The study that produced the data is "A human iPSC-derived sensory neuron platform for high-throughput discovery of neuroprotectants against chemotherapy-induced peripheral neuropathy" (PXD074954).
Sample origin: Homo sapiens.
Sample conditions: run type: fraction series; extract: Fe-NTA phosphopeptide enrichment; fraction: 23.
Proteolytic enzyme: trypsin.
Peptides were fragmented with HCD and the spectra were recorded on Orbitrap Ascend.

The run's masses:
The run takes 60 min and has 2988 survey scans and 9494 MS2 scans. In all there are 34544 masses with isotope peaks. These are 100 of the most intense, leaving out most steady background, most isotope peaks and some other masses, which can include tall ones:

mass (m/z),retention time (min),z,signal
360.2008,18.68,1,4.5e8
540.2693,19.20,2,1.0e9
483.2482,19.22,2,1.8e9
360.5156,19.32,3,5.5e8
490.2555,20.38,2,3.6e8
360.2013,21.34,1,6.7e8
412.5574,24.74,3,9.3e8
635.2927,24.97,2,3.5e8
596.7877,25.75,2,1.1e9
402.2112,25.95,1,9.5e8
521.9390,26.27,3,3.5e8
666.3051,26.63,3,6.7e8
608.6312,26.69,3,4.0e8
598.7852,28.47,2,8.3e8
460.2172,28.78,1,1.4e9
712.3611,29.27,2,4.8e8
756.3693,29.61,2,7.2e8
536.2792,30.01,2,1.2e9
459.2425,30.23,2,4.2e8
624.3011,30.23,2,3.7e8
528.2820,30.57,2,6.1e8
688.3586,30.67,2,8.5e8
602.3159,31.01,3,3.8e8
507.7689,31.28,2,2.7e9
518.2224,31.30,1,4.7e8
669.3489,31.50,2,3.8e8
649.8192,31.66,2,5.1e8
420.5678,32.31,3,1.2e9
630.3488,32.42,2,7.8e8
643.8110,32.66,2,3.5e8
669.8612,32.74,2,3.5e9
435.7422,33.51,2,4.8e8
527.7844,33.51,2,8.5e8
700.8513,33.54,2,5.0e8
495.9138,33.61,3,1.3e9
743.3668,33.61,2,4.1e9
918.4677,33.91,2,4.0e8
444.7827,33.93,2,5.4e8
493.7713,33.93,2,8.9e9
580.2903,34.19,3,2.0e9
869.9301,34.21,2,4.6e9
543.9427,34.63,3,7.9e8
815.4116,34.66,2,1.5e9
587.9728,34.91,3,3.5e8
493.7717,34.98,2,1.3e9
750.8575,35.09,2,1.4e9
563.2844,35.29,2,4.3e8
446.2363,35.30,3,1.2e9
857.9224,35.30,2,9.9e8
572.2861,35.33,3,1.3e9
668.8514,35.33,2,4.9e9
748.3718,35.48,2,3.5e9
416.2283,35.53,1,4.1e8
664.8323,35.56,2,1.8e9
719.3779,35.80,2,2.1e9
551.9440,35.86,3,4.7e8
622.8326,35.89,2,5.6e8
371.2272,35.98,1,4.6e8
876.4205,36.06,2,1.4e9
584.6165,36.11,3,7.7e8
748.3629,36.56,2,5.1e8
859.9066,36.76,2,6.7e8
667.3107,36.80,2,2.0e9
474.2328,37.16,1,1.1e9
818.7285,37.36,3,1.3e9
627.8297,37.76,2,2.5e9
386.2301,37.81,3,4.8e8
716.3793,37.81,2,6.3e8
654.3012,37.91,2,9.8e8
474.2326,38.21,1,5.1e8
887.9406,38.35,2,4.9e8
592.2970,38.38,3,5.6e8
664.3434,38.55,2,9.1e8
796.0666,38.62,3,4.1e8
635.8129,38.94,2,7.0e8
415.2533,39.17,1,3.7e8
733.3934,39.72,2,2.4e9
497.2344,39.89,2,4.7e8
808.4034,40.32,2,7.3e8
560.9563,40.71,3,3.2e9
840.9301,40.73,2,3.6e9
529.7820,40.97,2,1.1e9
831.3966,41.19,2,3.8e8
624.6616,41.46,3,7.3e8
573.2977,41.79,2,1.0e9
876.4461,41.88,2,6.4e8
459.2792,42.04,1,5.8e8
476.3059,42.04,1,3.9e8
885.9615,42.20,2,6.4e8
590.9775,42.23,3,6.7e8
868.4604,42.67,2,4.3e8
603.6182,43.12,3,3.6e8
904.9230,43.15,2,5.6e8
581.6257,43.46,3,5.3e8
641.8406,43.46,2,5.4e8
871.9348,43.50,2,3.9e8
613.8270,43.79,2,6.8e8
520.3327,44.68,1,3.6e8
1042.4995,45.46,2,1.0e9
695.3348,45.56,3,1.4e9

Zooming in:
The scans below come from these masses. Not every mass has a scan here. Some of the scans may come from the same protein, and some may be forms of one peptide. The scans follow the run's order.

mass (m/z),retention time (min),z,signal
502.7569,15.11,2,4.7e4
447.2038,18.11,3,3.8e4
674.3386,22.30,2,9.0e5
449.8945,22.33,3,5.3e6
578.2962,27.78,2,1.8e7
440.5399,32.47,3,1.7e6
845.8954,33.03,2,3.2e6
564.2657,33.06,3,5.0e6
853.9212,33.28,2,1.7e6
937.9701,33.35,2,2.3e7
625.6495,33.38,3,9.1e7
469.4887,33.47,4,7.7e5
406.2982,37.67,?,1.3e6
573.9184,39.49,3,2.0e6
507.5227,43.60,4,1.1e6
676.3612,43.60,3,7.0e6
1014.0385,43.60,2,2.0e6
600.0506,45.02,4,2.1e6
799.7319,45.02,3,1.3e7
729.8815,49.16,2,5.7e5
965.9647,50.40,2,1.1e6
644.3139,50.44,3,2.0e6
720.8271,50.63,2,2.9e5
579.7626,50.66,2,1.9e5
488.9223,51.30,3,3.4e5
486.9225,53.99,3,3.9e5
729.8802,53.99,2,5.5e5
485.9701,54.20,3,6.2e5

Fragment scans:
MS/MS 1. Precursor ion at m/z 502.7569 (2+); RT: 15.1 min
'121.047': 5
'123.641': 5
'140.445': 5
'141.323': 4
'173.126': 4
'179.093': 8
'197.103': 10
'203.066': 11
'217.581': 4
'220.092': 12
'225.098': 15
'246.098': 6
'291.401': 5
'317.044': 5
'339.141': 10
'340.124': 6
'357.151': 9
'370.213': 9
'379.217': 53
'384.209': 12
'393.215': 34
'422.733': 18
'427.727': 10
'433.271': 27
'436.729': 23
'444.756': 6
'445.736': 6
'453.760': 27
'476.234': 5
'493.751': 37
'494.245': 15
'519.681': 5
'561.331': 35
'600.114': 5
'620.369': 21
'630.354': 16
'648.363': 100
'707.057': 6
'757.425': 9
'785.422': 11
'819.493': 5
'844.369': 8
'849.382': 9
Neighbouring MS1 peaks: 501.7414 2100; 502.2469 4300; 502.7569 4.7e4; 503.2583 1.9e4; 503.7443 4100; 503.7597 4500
Match: [+304.2071]-QAGSHSN (95%)
Peak identities:
y2	220.092
y3	357.151
b1	433.271
b3	561.331
b4	648.363
b5	785.422
b5 2+	393.215
b6 2+	436.729
y2-NH3	203.066
y3-H2O	339.141
y3-NH3	340.124
b4-H2O	630.354
b5-H2O 2+	384.209
b6-H2O 2+	427.727
a4	620.369
a5	757.425
p-H2O 2+	493.751
p-NH3 2+	494.245
int. SH-CO	197.103
int. SH	225.098

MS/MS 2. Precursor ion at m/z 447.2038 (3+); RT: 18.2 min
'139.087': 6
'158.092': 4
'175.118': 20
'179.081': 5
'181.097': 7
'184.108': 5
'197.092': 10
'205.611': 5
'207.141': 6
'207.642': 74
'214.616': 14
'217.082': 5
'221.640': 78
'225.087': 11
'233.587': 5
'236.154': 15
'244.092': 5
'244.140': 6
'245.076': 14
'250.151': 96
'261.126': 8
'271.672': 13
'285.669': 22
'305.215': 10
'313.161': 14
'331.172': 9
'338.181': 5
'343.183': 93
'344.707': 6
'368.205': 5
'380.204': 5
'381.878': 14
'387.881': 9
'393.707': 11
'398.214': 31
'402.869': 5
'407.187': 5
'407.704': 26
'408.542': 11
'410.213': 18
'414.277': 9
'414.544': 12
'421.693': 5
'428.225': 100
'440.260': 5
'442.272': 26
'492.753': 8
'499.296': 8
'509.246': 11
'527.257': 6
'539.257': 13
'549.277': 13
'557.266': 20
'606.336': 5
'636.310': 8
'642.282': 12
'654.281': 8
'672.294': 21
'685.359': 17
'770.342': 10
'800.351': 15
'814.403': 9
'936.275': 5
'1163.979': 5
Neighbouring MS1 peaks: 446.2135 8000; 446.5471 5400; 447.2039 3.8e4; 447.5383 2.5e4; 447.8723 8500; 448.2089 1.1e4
Match: [+304.2071]-HGADEPSS[+79.9663]R (70%) / [+304.2071]-HGADEPS[+79.9663]SR (25%)
Peak identities, assuming the first:
y1	175.118
b1	442.272
b1 2+	221.640
b2	499.296
b2 2+	250.151
b3 2+	285.669
b4	685.359
b4 2+	343.183
b5	814.403
b5 2+	407.704
y1-NH3	158.092
y2-H3PO4	244.140
y3-H3PO4	331.172
y4-H3PO4	428.225
y4-H3PO4 2+	214.616
y5-H3PO4	557.266
y6-H3PO4	672.294
y8-H3PO4	800.351
a1	414.277
p-H3PO4 3+	414.544
int. DE-CO	217.082
int. GAD	244.092
int. DE	245.076
intact tag	305.215

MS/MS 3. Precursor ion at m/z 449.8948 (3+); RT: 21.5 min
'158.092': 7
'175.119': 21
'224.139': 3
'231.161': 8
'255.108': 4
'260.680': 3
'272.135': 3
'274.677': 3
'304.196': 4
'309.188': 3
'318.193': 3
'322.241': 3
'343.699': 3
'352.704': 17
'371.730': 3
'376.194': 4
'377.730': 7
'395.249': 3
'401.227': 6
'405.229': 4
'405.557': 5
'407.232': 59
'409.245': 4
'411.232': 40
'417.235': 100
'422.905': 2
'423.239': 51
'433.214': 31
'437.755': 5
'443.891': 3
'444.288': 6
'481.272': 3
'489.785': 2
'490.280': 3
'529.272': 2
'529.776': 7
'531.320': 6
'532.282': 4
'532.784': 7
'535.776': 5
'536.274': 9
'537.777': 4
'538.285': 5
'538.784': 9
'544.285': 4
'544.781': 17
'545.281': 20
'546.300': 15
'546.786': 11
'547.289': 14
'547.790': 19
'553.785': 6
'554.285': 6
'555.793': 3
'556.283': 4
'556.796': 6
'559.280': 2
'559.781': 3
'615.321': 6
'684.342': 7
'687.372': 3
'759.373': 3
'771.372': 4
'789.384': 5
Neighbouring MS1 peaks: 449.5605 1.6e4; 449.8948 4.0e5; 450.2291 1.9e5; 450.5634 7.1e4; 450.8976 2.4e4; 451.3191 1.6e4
Match: [+304.2071]-RSSS[+79.9663]LGSNR (85%) / [+304.2071]-RSS[+79.9663]SLGSNR (10%)
Peak identities, assuming the first:
y1	175.119
y3	376.194
y4	433.214
y5	546.300
b1 2+	231.161
b2 2+	274.677
b3 2+	318.193
y1-NH3	158.092
y2-NH3	272.135
y5-NH3	529.272
y6-H3PO4	615.321
y8-H3PO4	789.384
b2-NH3	531.320
b3-H2O 2+	309.188
b4-H3PO4 2+	352.704
b5-H3PO4 2+	409.245
b6-H3PO4 2+	437.755
b7-H3PO4 2+	481.272
p-H3PO4 3+	417.235
p-H2O 3+	443.891

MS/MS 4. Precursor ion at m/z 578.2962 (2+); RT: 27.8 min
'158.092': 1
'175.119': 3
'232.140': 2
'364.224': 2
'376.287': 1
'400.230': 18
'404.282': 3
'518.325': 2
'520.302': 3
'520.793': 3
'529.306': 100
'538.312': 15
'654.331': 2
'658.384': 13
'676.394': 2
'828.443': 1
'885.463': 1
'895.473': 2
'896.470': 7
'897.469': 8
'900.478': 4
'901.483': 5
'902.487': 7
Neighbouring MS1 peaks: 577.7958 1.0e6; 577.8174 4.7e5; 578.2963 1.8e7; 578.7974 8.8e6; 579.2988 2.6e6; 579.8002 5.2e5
Match: [+304.2071]-VNAS[+79.9663]PAGR (99%)
Peak identities:
y1	175.119
y2	232.140
y4	400.230
b1	404.282
b2	518.325
y1-NH3	158.092
y7-H3PO4	654.331
b4-H3PO4	658.384
a1	376.287
p-H3PO4 2+	529.306

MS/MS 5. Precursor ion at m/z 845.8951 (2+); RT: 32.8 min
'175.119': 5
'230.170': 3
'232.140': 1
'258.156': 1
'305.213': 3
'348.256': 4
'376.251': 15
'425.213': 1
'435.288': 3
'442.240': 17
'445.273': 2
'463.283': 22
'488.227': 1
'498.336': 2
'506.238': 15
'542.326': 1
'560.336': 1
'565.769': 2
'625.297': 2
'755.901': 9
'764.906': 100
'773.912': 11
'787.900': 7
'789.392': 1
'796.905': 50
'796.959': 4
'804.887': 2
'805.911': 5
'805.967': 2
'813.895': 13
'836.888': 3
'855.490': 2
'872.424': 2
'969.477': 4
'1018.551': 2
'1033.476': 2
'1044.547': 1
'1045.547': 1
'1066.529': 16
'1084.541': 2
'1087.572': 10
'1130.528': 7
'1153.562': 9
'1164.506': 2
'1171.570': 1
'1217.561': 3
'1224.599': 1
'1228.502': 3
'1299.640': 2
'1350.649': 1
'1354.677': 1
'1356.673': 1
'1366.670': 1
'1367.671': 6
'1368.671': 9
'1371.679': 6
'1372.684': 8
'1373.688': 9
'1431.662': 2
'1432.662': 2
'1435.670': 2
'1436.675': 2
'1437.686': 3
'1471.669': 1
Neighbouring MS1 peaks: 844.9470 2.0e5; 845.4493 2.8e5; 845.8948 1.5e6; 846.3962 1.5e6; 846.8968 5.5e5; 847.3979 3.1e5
Match: [+304.2071]-ASPPPTYS[+79.9663]PSM[+15.9949]R (99%)
Peak identities:
y1	175.119
y4	506.238
y10	1228.502
b1	376.251
b2	463.283
b3	560.336
b6	855.490
b7	1018.551
y2-CH4SO	258.156
y4-CH4SO	442.240
y4-H2O	488.227
y9-H3PO4	1033.476
y10-H3PO4	1130.528
y10-CH4SO	1164.506
y10-H3PO4 2+	565.769
y11-H3PO4	1217.561
b2-H2O	445.273
b3-H2O	542.326
b8-H3PO4	1087.572
a1	348.256
a2	435.288
p-H3PO4 2+	796.905
p-CH4SO 2+	813.895
p-H2O 2+	836.888
intact tag	305.213

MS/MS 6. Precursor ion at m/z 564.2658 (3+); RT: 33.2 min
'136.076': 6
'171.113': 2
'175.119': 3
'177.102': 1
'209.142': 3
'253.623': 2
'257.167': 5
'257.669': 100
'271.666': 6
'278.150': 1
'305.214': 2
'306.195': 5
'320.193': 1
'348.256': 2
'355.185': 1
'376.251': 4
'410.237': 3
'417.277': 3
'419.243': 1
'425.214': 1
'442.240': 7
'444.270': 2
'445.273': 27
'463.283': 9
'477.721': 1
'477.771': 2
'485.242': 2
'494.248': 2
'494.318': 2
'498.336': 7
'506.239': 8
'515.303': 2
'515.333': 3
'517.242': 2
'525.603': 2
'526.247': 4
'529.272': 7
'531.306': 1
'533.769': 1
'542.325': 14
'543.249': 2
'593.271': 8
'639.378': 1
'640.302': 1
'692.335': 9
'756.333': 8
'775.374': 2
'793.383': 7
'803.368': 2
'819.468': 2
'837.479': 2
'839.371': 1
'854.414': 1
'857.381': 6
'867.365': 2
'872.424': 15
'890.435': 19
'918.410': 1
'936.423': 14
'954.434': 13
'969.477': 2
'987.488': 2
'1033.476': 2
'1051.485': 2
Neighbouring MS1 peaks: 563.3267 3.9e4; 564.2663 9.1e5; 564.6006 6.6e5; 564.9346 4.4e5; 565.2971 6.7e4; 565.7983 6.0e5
The same neutral mass as scan 5, in a different charge state and at about the same time. A modification may sit on another residue here, which would move the fragments between the two sites. Shared peaks include scan 5's b1, y1 and y4.
Match: [+304.2071]-AS[+79.9663]PPPTYSPSM[+15.9949]R (99%)
Peak identities:
y1	175.119
y4	506.239
y4 2+	253.623
y5	593.271
y6	756.333
y7	857.381
y8	954.434
y8 2+	477.721
y9	1051.485
y9 2+	526.247
b1	376.251
b2	543.249
b3	640.302
y4-CH4SO	442.240
y5-CH4SO	529.272
y6-CH4SO	692.335
y7-CH4SO	793.383
y7-H2O	839.371
y8-CH4SO	890.435
y8-H2O	936.423
y9-CH4SO	987.488
y9-H2O	1033.476
y9-CH4SO 2+	494.248
y9-H2O 2+	517.242
b2-H3PO4	445.273
b3-H3PO4	542.325
b4-H3PO4	639.378
b6-H3PO4	837.479
a1	348.256
imm. Y	136.076
intact tag	305.214

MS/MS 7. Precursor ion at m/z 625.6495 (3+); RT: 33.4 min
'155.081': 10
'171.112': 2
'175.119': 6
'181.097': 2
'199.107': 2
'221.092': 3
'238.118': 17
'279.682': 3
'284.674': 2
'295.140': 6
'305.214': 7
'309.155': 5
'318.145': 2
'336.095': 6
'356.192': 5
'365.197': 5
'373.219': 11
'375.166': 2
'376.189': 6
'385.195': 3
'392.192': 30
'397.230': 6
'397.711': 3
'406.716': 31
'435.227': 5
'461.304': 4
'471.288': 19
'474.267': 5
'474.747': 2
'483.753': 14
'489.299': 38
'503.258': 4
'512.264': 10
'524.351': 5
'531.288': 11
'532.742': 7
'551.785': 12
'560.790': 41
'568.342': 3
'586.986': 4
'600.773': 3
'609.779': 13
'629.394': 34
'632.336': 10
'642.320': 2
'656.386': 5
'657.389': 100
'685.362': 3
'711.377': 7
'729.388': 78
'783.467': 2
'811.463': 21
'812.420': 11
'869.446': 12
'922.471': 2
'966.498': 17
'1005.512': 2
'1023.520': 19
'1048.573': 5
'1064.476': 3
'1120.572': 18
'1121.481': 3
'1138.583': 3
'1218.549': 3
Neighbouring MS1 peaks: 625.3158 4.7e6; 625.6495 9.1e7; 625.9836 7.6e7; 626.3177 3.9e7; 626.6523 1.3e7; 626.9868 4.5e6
Match: [+304.2071]-PSPAPGPGT[+79.9663]PTGTPTR (99%)
Peak identities:
y1	175.119
y3	373.219
y4	474.267
y5	531.288
y6	632.336
y7	729.388
y7 2+	365.197
y10	1064.476
y10 2+	532.742
y12	1218.549
y12 2+	609.779
b2	489.299
b4	657.389
b6	811.463
y3-NH3	356.192
y7-H2O	711.377
y8-H3PO4	812.420
y8-H3PO4 2+	406.716
y9-H3PO4	869.446
y9-H3PO4 2+	435.227
y10-H3PO4	966.498
y10-H3PO4 2+	483.753
y11-H3PO4	1023.520
y11-H3PO4 2+	512.264
y12-H3PO4	1120.572
y12-H3PO4 2+	560.790
y12-H2O 2+	600.773
b2-H2O	471.288
b3-H2O	568.342
b9-H3PO4	1048.573
a2	461.304
a4	629.394
a6	783.467
int. PG	155.081
int. PT-CO	171.112
int. PT-H2O	181.097
int. PT	199.107
int. PGPG	309.155
int. PGT[+79.9663]	336.095
intact tag	305.214

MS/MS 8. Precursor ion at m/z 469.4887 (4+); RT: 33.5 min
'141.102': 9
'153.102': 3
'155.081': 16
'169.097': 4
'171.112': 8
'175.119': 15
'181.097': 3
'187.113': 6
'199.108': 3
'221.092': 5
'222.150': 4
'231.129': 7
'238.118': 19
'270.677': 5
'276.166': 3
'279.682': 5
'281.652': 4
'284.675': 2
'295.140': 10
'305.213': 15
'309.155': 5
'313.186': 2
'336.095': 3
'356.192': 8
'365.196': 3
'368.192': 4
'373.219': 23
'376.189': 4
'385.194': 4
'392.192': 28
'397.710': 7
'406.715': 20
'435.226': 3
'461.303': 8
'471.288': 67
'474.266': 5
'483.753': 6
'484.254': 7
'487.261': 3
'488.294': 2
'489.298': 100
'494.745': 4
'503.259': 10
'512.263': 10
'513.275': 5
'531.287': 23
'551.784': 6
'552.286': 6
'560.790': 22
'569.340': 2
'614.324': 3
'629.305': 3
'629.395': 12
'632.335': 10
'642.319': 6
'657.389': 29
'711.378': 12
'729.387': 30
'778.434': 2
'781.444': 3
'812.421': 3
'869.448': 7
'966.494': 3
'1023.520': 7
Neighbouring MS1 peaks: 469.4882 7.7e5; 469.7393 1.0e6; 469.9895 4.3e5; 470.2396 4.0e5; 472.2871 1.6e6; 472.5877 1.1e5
The same neutral mass as scan 7, at another charge and at about the same time. Recurring here: that scan's b4, y1, y3, y4, y5, y6, y7 and y7 2+.
Match: [+304.2071]-PSPAPGPGT[+79.9663]PTGTPTR (99%)
Peak identities:
y1	175.119
y2	276.166
y3	373.219
y3 2+	187.113
y4	474.266
y5	531.287
y6	632.335
y7	729.387
y7 2+	365.196
b2	489.298
b4	657.389
y3-NH3	356.192
y5-H2O	513.275
y6-H2O	614.324
y7-H2O	711.378
y8-H3PO4	812.421
y8-H3PO4 2+	406.715
y9-H3PO4	869.448
y9-H3PO4 2+	435.226
y10-H3PO4	966.494
y10-H3PO4 2+	483.753
y11-H3PO4	1023.520
y11-H3PO4 2+	512.263
y12-H3PO4 2+	560.790
b2-H2O	471.288
a2	461.303
a4	629.395
int. PA-CO	141.102
int. PG	155.081
int. PA	169.097
int. PT-CO	171.112
int. PT-H2O	181.097
int. PT	199.108
int. PGPG	309.155
int. PGT[+79.9663]	336.095
intact tag	305.213
y10-H3PO4 2+ iso1	484.254

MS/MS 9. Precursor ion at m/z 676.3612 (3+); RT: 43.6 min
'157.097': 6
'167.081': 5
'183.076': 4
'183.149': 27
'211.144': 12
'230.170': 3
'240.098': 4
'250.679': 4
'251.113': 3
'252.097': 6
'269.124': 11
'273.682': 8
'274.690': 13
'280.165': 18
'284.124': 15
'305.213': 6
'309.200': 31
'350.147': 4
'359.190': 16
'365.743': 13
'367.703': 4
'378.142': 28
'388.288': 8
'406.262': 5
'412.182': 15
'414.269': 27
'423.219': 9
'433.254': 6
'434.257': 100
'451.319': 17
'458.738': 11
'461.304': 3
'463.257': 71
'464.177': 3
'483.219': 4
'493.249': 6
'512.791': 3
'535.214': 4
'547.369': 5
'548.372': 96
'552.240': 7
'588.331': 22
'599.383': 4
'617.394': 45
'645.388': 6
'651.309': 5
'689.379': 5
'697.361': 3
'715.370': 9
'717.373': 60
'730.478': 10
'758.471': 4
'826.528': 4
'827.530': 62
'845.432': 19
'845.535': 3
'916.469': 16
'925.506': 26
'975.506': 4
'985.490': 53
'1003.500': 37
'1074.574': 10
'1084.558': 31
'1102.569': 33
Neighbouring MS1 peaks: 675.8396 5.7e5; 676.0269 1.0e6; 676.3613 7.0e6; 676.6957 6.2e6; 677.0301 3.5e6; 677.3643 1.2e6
Match: [+304.2071]-EPGEQASVPLS[+79.9663]PK[+304.2071] (99%)
Peak identities:
y1	451.319
y2	548.372
y2 2+	274.690
y3	715.370
y5	925.506
y5 2+	463.257
y6 2+	512.791
b1	434.257
b3	588.331
b4	717.373
b5	845.432
b6	916.469
b7	1003.500
b8	1102.569
y3-H3PO4	617.394
y3-H2O	697.361
y3-H3PO4 2+	309.200
y4-H3PO4	730.478
y4-H3PO4 2+	365.743
y5-H3PO4	827.530
y5-H3PO4 2+	414.269
b7-H2O	985.490
b8-H2O	1084.558
a1	406.262
a4	689.379
a7	975.506
a8	1074.574
int. PL-CO	183.149
int. PL	211.144
int. PGE	284.124
int. PLS[+79.9663]	378.142
int. PGEQ	412.182
int. PGEQA	483.219
intact tag	305.213

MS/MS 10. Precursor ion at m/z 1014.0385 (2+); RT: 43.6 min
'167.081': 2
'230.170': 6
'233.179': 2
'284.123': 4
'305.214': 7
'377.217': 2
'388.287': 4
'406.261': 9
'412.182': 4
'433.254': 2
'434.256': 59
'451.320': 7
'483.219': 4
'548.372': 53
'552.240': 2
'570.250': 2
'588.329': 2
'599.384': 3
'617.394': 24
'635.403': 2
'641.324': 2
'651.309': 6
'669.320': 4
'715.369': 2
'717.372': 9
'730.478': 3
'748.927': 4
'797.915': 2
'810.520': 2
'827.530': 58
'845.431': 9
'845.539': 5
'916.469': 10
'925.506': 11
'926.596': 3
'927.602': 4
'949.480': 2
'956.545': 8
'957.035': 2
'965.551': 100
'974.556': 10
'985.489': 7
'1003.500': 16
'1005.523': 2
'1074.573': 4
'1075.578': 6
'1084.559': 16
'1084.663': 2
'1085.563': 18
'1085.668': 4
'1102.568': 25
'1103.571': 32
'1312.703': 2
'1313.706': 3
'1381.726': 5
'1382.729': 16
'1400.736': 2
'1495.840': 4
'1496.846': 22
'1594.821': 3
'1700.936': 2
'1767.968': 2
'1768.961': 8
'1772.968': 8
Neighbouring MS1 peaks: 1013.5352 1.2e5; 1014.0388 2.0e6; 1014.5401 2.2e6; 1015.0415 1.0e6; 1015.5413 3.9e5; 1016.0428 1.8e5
Same neutral mass as scan 9, in a different charge state and at about the same time. The peaks in common include scan 9's b5, b6, b7, b8, y1, y2, y3 and y5.
Match: [+304.2071]-EPGEQASVPLS[+79.9663]PK[+304.2071] (99%)
Peak identities:
y1	451.320
y2	548.372
y3	715.369
y5	925.506
b1	434.256
b3	588.329
b4	717.372
b5	845.431
b6	916.469
b7	1003.500
b8	1102.568
b10	1312.703
y3-H3PO4	617.394
y4-H3PO4	730.478
y5-H3PO4	827.530
y6-H3PO4	926.596
y8-H3PO4	1084.663
y12-H3PO4	1495.840
b7-H2O	985.489
b8-H2O	1084.559
b11-H3PO4	1381.726
a1	406.261
a8	1074.573
p-NH3 2+	1005.523
int. PGE	284.123
int. PGEQ	412.182
int. PGEQA	483.219
int. PGEQAS	570.250
intact tag	305.214
y6-H3PO4 iso1	927.602
b8-H2O iso1	1085.563
b8 iso1	1103.571
b10 iso1	1313.706

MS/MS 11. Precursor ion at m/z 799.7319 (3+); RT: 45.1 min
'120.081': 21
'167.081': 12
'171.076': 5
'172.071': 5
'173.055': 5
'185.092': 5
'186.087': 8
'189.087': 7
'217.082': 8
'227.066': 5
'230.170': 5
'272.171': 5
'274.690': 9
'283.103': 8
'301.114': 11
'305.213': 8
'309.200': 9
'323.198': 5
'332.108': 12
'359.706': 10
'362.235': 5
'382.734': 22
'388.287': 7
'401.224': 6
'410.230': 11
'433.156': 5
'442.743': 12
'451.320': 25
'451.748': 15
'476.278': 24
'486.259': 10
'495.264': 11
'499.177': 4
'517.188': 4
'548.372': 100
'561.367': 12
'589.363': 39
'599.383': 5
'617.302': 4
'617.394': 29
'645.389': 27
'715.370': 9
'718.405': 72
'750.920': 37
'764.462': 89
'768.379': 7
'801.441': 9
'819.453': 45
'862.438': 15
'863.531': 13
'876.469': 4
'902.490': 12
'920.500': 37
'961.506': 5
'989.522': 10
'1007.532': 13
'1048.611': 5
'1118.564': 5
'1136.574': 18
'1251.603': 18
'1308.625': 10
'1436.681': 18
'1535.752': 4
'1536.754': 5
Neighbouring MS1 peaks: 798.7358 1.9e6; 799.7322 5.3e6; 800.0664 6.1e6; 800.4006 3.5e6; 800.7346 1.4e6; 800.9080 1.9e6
Match: [+304.2071]-GNIETTSEDGQVFS[+79.9663]PK[+304.2071] (99%)
Peak identities:
y1	451.320
y2	548.372
y2 2+	274.690
y3	715.370
y4	862.438
y5	961.506
b1	362.235
b2	476.278
b3	589.363
b4	718.405
b5	819.453
b6	920.500
b7	1007.532
b8	1136.574
b9	1251.603
b10	1308.625
b11	1436.681
b12	1535.752
y3-H3PO4	617.394
y3-H3PO4 2+	309.200
y4-H3PO4	764.462
y4-H3PO4 2+	382.734
y5-H3PO4	863.531
y7-H3PO4	1048.611
b5-H2O	801.441
b6-H2O	902.490
b7-H2O	989.522
b8-H2O	1118.564
a3	561.367
int. TS-H2O	171.076
int. DG	173.055
int. GQ	186.087
int. TS	189.087
int. SE	217.082
int. DGQ	301.114
int. SED	332.108
int. TSED	433.156
imm. F	120.081
intact tag	305.213
b12 iso1	1536.754

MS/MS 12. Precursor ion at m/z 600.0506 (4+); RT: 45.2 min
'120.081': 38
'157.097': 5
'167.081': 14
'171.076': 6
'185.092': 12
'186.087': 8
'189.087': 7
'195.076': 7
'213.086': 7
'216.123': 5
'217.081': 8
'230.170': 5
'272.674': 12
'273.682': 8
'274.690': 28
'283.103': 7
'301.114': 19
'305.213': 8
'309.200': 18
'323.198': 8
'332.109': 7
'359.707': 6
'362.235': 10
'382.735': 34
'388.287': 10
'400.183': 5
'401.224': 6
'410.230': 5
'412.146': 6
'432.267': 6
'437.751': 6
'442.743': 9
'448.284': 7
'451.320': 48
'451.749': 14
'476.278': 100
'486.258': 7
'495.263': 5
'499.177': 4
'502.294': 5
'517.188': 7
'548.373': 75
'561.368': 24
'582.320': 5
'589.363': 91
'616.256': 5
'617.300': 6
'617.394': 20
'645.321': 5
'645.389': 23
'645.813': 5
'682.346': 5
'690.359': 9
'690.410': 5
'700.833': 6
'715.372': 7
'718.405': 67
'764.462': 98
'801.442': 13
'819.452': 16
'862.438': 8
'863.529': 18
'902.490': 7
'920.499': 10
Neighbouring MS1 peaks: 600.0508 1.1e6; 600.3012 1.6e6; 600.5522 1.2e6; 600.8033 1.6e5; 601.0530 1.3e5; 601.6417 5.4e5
Same neutral mass as scan 11, in a different charge state and at about the same time. Recurring here: that scan's b4, b5, b6, y1, y2, y2 2+, y3 and y4.
Match: [+304.2071]-GNIETTSEDGQVFS[+79.9663]PK[+304.2071] (99%)
Peak identities:
y1	451.320
y2	548.373
y2 2+	274.690
y3	715.372
y4	862.438
b1	362.235
b2	476.278
b3	589.363
b4	718.405
b5	819.452
b6	920.499
y3-H3PO4	617.394
y3-H3PO4 2+	309.200
y4-H3PO4	764.462
y4-H3PO4 2+	382.735
y5-H3PO4	863.529
y5-H3PO4 2+	432.267
y8-H3PO4 2+	582.320
y10-H3PO4 2+	690.359
b5-H2O	801.442
b6-H2O	902.490
a2	448.284
a3	561.368
a4	690.410
int. TS-H2O	171.076
int. GQ	186.087
int. TS	189.087
int. SE	217.081
int. DGQ	301.114
int. SED	332.109
int. DGQV	400.183
imm. F	120.081
intact tag	305.213

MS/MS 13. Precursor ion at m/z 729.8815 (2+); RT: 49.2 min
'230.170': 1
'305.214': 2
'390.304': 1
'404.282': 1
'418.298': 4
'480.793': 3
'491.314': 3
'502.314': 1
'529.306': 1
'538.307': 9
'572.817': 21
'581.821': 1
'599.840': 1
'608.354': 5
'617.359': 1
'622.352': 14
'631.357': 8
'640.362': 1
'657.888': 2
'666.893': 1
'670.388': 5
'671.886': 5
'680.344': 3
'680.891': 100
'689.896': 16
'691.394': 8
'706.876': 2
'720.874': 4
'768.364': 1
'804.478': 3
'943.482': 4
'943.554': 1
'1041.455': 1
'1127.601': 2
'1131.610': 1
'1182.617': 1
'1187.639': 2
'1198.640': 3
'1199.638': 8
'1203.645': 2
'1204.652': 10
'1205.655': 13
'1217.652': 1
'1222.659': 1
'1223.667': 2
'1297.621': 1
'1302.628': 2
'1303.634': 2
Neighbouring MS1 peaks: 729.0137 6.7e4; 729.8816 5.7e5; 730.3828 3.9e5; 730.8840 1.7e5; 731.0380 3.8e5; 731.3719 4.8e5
Match: [+304.2071]-LGSEIRDS[+79.9663]VV (99%)
Peak identities:
y6	768.364
y9	1041.455
b1	418.298
b4	691.394
b5	804.478
b6 2+	480.793
b7 2+	538.307
y6-H3PO4	670.388
y9-H3PO4	943.482
b6-NH3	943.554
b7-H2O 2+	529.306
b8-H3PO4 2+	572.817
b9-H3PO4 2+	622.352
a1	390.304
p-H3PO4 2+	680.891
p-H2O 2+	720.874
intact tag	305.214

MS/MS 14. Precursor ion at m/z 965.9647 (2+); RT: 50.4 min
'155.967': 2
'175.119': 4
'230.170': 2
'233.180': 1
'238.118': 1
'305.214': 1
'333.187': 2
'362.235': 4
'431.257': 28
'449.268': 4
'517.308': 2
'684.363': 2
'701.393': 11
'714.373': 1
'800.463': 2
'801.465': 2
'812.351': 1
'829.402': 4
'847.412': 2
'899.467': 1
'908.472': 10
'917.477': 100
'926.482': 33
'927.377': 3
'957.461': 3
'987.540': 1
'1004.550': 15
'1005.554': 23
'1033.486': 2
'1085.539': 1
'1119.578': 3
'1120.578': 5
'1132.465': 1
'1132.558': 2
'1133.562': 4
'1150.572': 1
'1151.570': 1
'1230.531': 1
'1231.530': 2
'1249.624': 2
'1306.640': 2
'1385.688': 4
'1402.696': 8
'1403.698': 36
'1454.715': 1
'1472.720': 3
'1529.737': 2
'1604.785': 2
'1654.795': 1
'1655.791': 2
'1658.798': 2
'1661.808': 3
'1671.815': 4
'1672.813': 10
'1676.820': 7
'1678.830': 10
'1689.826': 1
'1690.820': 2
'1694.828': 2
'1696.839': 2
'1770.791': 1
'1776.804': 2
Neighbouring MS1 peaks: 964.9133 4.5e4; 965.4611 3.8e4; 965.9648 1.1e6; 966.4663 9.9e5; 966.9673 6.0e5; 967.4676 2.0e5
Match: [+304.2071]-GS[+79.9663]PGEDGFVPSALGTR (99%)
Peak identities:
y1	175.119
y3	333.187
y5	517.308
y7	701.393
y8	800.463
y10	1004.550
y11	1119.578
y14	1402.696
b1	362.235
b5	812.351
b6	927.377
b9	1230.531
y7-NH3	684.363
b2-H3PO4	431.257
b5-H3PO4	714.373
b6-H3PO4	829.402
b8-H3PO4	1033.486
b9-H3PO4	1132.558
intact tag	305.214
b9 iso1	1231.530

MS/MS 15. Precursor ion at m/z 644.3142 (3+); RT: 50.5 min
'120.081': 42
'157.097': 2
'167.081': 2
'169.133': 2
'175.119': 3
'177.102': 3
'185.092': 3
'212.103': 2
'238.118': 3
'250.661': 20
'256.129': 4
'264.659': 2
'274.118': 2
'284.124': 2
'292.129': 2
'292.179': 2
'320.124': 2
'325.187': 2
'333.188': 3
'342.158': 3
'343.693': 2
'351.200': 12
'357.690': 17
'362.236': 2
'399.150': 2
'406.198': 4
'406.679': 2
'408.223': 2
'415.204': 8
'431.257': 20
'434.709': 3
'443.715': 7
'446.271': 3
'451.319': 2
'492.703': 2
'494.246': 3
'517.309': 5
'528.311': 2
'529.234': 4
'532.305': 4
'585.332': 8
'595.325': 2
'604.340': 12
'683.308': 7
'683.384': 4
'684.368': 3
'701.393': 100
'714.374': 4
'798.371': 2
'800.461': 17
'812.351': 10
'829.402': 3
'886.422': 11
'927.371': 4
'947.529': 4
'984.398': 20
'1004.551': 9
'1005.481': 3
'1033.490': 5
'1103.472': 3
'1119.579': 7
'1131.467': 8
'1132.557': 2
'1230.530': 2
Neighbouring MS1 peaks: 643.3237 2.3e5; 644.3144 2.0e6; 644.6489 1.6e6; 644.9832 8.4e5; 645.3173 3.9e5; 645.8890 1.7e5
Same neutral mass as scan 14, at another charge and at about the same time. The peaks in common include scan 14's b9, y1, y3, y5, y7, y8, y10 and y11.
Match: [+304.2071]-GS[+79.9663]PGEDGFVPSALGTR (99%)
Peak identities:
y1	175.119
y3	333.188
y4	446.271
y5	517.309
y6	604.340
y7	701.393
y7 2+	351.200
y8	800.461
y9	947.529
y10	1004.551
y11	1119.579
b1	362.236
b2	529.234
b4	683.308
b5	812.351
b6	927.371
b7	984.398
b8	1131.467
b9	1230.530
y7-H2O	683.384
y7-NH3	684.368
b2-H3PO4	431.257
b3-H3PO4	528.311
b4-H3PO4	585.332
b5-H3PO4	714.374
b6-H3PO4	829.402
b7-H3PO4	886.422
b8-H3PO4	1033.490
b9-H3PO4	1132.557
a8	1103.472
int. PS-CO	157.097
int. PS-H2O	167.081
int. PS	185.092
int. PSA-H2O	238.118
int. PSA	256.129
int. PGE	284.124
int. DGF	320.124
int. PGED	399.150
imm. F	120.081

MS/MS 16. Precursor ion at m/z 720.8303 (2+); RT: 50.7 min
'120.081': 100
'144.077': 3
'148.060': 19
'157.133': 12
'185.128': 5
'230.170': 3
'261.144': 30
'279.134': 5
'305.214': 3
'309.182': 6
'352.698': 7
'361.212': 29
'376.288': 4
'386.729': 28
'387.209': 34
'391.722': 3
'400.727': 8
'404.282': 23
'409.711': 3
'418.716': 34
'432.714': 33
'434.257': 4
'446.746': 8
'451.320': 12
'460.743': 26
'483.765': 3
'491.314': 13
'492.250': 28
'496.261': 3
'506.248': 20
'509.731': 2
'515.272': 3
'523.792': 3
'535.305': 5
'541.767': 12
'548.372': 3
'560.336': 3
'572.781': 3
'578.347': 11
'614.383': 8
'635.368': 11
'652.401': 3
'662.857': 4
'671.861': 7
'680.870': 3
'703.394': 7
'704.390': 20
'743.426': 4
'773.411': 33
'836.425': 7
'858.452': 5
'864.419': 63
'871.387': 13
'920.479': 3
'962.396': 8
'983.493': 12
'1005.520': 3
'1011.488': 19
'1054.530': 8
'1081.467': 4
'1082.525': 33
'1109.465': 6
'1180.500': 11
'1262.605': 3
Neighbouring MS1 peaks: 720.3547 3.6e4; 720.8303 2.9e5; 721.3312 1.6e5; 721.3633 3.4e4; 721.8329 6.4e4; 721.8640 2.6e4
Match: [+304.2071]-VSSGS[+79.9663]C[+57.0215]FALE (90%)
Peak identities:
y1	148.060
y2	261.144
b1	404.282
b2	491.314
b3	578.347
b4	635.368
b6	962.396
b7	1109.465
b8	1180.500
b3-H2O	560.336
b5-H3PO4	704.390
b6-H3PO4	864.419
b7-H3PO4	1011.488
b8-H3PO4	1082.525
a1	376.288
a7	1081.467
int. AL-CO	157.133
int. AL	185.128
imm. F	120.081
intact tag	305.214

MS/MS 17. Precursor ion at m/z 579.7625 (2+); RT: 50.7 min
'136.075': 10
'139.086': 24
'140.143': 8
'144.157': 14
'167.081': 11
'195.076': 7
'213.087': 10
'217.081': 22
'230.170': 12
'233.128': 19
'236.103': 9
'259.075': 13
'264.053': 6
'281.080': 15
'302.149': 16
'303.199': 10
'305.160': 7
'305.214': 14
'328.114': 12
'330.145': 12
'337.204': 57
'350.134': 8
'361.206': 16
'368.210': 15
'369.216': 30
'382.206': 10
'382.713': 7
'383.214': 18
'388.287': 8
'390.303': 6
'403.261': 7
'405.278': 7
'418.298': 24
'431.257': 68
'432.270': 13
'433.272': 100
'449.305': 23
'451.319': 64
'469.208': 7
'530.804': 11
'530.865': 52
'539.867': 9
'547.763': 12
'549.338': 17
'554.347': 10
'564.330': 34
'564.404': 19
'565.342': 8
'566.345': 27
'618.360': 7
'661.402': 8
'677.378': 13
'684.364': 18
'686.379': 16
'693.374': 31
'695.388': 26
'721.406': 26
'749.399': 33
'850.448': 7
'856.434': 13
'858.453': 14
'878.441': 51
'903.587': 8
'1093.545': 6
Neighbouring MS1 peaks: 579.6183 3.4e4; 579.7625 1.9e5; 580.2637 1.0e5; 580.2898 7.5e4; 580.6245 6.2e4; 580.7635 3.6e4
Match: [+304.2071]-LMS[-18.0106]MEM[+15.9949]D (40%)
Peak identities:
y2	281.080
b1	418.298
b2	549.338
b3	618.360
b4	749.399
b5	878.441
y2-CH4SO	217.081
a1	390.303
a4	721.406
a5	850.448
p-CH4SO 2+	547.763
intact tag	305.214

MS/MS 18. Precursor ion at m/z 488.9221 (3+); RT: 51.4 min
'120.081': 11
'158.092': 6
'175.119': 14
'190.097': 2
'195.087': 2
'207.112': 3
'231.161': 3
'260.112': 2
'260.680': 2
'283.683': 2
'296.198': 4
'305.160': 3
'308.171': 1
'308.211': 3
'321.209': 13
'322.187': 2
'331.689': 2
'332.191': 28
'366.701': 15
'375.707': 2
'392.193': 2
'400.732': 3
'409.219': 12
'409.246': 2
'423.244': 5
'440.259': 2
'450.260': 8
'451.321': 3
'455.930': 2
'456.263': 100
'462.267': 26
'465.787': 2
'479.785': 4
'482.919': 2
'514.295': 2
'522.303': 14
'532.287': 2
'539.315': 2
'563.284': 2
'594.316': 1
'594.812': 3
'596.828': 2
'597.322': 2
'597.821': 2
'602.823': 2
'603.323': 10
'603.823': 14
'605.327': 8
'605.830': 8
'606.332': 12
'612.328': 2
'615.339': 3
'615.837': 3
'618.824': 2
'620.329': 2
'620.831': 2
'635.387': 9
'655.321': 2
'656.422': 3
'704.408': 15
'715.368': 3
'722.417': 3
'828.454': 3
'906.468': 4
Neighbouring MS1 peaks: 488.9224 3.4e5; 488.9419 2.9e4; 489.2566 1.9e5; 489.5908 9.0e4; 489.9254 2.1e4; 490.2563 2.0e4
Match: [+304.2071]-RSDS[+79.9663]LLSFR (98%)
Peak identities:
y1	175.119
y2	322.187
y3	409.219
y4	522.303
y5	635.387
b1 2+	231.161
b3 2+	332.191
y1-NH3	158.092
y2-NH3	305.160
y3-NH3	392.193
y6-H3PO4	704.408
y8-H3PO4	906.468
b4-H3PO4 2+	366.701
b5-H3PO4 2+	423.244
b6-H3PO4 2+	479.785
b7-H2O 2+	563.284
p-H3PO4 3+	456.263
p-H2O 3+	482.919
imm. F	120.081

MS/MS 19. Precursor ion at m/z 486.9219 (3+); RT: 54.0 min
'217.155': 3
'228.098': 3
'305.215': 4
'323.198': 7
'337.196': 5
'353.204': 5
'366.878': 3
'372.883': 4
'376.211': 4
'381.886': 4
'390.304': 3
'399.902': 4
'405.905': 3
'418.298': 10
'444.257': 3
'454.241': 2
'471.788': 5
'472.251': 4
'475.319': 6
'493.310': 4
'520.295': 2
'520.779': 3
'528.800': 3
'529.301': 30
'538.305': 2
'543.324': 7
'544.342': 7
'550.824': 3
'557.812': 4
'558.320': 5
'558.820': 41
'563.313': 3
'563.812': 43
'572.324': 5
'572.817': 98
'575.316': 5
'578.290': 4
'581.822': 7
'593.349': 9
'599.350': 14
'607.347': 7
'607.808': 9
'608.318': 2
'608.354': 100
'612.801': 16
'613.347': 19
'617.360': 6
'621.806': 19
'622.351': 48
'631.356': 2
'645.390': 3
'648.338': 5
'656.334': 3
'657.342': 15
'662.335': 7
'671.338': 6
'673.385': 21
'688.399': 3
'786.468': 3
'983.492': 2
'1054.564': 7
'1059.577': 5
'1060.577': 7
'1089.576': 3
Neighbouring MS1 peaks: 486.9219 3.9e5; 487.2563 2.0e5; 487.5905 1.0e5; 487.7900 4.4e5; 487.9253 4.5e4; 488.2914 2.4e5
Match: [+304.2071]-LGS[+79.9663]EIRDSVV (99%)
Peak identities:
y2	217.155
y5	575.316
y6	688.399
b1	418.298
b2	475.319
b6 2+	520.779
b7 2+	578.290
b8 2+	621.806
b9 2+	671.338
y9-H3PO4 2+	472.251
b3-H3PO4	544.342
b4-H3PO4	673.385
b5-H3PO4	786.468
b6-H3PO4 2+	471.788
b7-H3PO4 2+	529.301
b8-H3PO4 2+	572.817
b8-H2O 2+	612.801
b9-H3PO4 2+	622.351
b9-H2O 2+	662.335
a1	390.304
intact tag	305.215

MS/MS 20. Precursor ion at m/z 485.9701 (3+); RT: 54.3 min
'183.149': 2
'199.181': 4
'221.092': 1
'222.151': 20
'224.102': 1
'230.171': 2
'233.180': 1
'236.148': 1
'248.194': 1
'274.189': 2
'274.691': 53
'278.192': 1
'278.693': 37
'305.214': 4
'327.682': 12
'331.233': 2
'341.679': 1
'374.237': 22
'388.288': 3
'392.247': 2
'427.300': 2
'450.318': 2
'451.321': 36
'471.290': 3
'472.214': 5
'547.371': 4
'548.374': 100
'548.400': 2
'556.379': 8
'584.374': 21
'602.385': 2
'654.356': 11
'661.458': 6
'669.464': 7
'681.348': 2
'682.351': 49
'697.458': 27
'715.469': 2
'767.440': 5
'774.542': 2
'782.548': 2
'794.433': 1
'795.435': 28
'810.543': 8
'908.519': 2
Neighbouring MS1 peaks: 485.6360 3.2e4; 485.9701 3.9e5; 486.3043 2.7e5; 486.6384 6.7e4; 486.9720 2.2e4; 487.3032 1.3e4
Match: unidentified

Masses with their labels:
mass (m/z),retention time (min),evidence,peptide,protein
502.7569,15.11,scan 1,[+304.2071]-QAGSHSN,PTPRA
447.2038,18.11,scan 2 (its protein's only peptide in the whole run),[+304.2071]-HGADEPSS[+79.9663]R (site uncertain),ARHGEF37 (rests on one peptide)
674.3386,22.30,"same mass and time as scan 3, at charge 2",[+304.2071]-RSSS[+79.9663]LGSNR (site uncertain),ZC3H13
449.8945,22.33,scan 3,[+304.2071]-RSSS[+79.9663]LGSNR (site uncertain),ZC3H13
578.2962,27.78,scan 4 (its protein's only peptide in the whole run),[+304.2071]-VNAS[+79.9663]PAGR,ZNF276 (rests on one peptide)
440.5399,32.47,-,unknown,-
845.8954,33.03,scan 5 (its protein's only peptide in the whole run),[+304.2071]-ASPPPTYS[+79.9663]PSM[+15.9949]R,TTYH2 (rests on one peptide)
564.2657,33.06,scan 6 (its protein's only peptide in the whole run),[+304.2071]-AS[+79.9663]PPPTYSPSM[+15.9949]R,TTYH2 (rests on one peptide)
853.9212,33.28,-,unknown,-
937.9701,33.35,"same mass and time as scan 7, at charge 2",[+304.2071]-PSPAPGPGT[+79.9663]PTGTPTR,TBC1D10B
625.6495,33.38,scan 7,[+304.2071]-PSPAPGPGT[+79.9663]PTGTPTR,TBC1D10B
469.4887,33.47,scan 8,[+304.2071]-PSPAPGPGT[+79.9663]PTGTPTR,TBC1D10B
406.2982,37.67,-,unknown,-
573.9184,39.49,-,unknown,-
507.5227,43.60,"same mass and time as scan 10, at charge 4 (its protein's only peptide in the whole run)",[+304.2071]-EPGEQASVPLS[+79.9663]PK[+304.2071],HTT (rests on one peptide)
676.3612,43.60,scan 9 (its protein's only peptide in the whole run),[+304.2071]-EPGEQASVPLS[+79.9663]PK[+304.2071],HTT (rests on one peptide)
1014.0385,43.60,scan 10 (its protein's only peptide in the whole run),[+304.2071]-EPGEQASVPLS[+79.9663]PK[+304.2071],HTT (rests on one peptide)
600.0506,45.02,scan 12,[+304.2071]-GNIETTSEDGQVFS[+79.9663]PK[+304.2071],ZC3H13
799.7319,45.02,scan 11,[+304.2071]-GNIETTSEDGQVFS[+79.9663]PK[+304.2071],ZC3H13
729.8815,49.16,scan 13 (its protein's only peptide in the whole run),[+304.2071]-LGSEIRDS[+79.9663]VV,SEMA4B (rests on one peptide)
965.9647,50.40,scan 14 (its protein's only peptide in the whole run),[+304.2071]-GS[+79.9663]PGEDGFVPSALGTR,EEF1AKMT2 (rests on one peptide)
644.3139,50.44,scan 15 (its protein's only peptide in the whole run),[+304.2071]-GS[+79.9663]PGEDGFVPSALGTR,EEF1AKMT2 (rests on one peptide)
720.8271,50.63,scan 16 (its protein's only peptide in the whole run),[+304.2071]-VSSGS[+79.9663]C[+57.0215]FALE,MTCH1 (rests on one peptide)
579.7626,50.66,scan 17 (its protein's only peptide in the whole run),[+304.2071]-LMS[-18.0106]MEM[+15.9949]D (only a guess),"PTGFRN, if the peptide is right (rests on one peptide)"
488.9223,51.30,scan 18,[+304.2071]-RSDS[+79.9663]LLSFR,CDC42EP1
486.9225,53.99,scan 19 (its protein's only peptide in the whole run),[+304.2071]-LGS[+79.9663]EIRDSVV,SEMA4B (rests on one peptide)
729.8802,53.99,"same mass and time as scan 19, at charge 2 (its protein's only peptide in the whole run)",[+304.2071]-LGS[+79.9663]EIRDSVV,SEMA4B (rests on one peptide)
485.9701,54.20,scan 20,unknown,-

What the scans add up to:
- Scans 3, 11 and 12: 2 peptides of Zinc finger CCCH domain-containing protein 13 (ZC3H13, Q5T200). These scans cover residues 980-995 and 1188-1196 of its 1668 residues.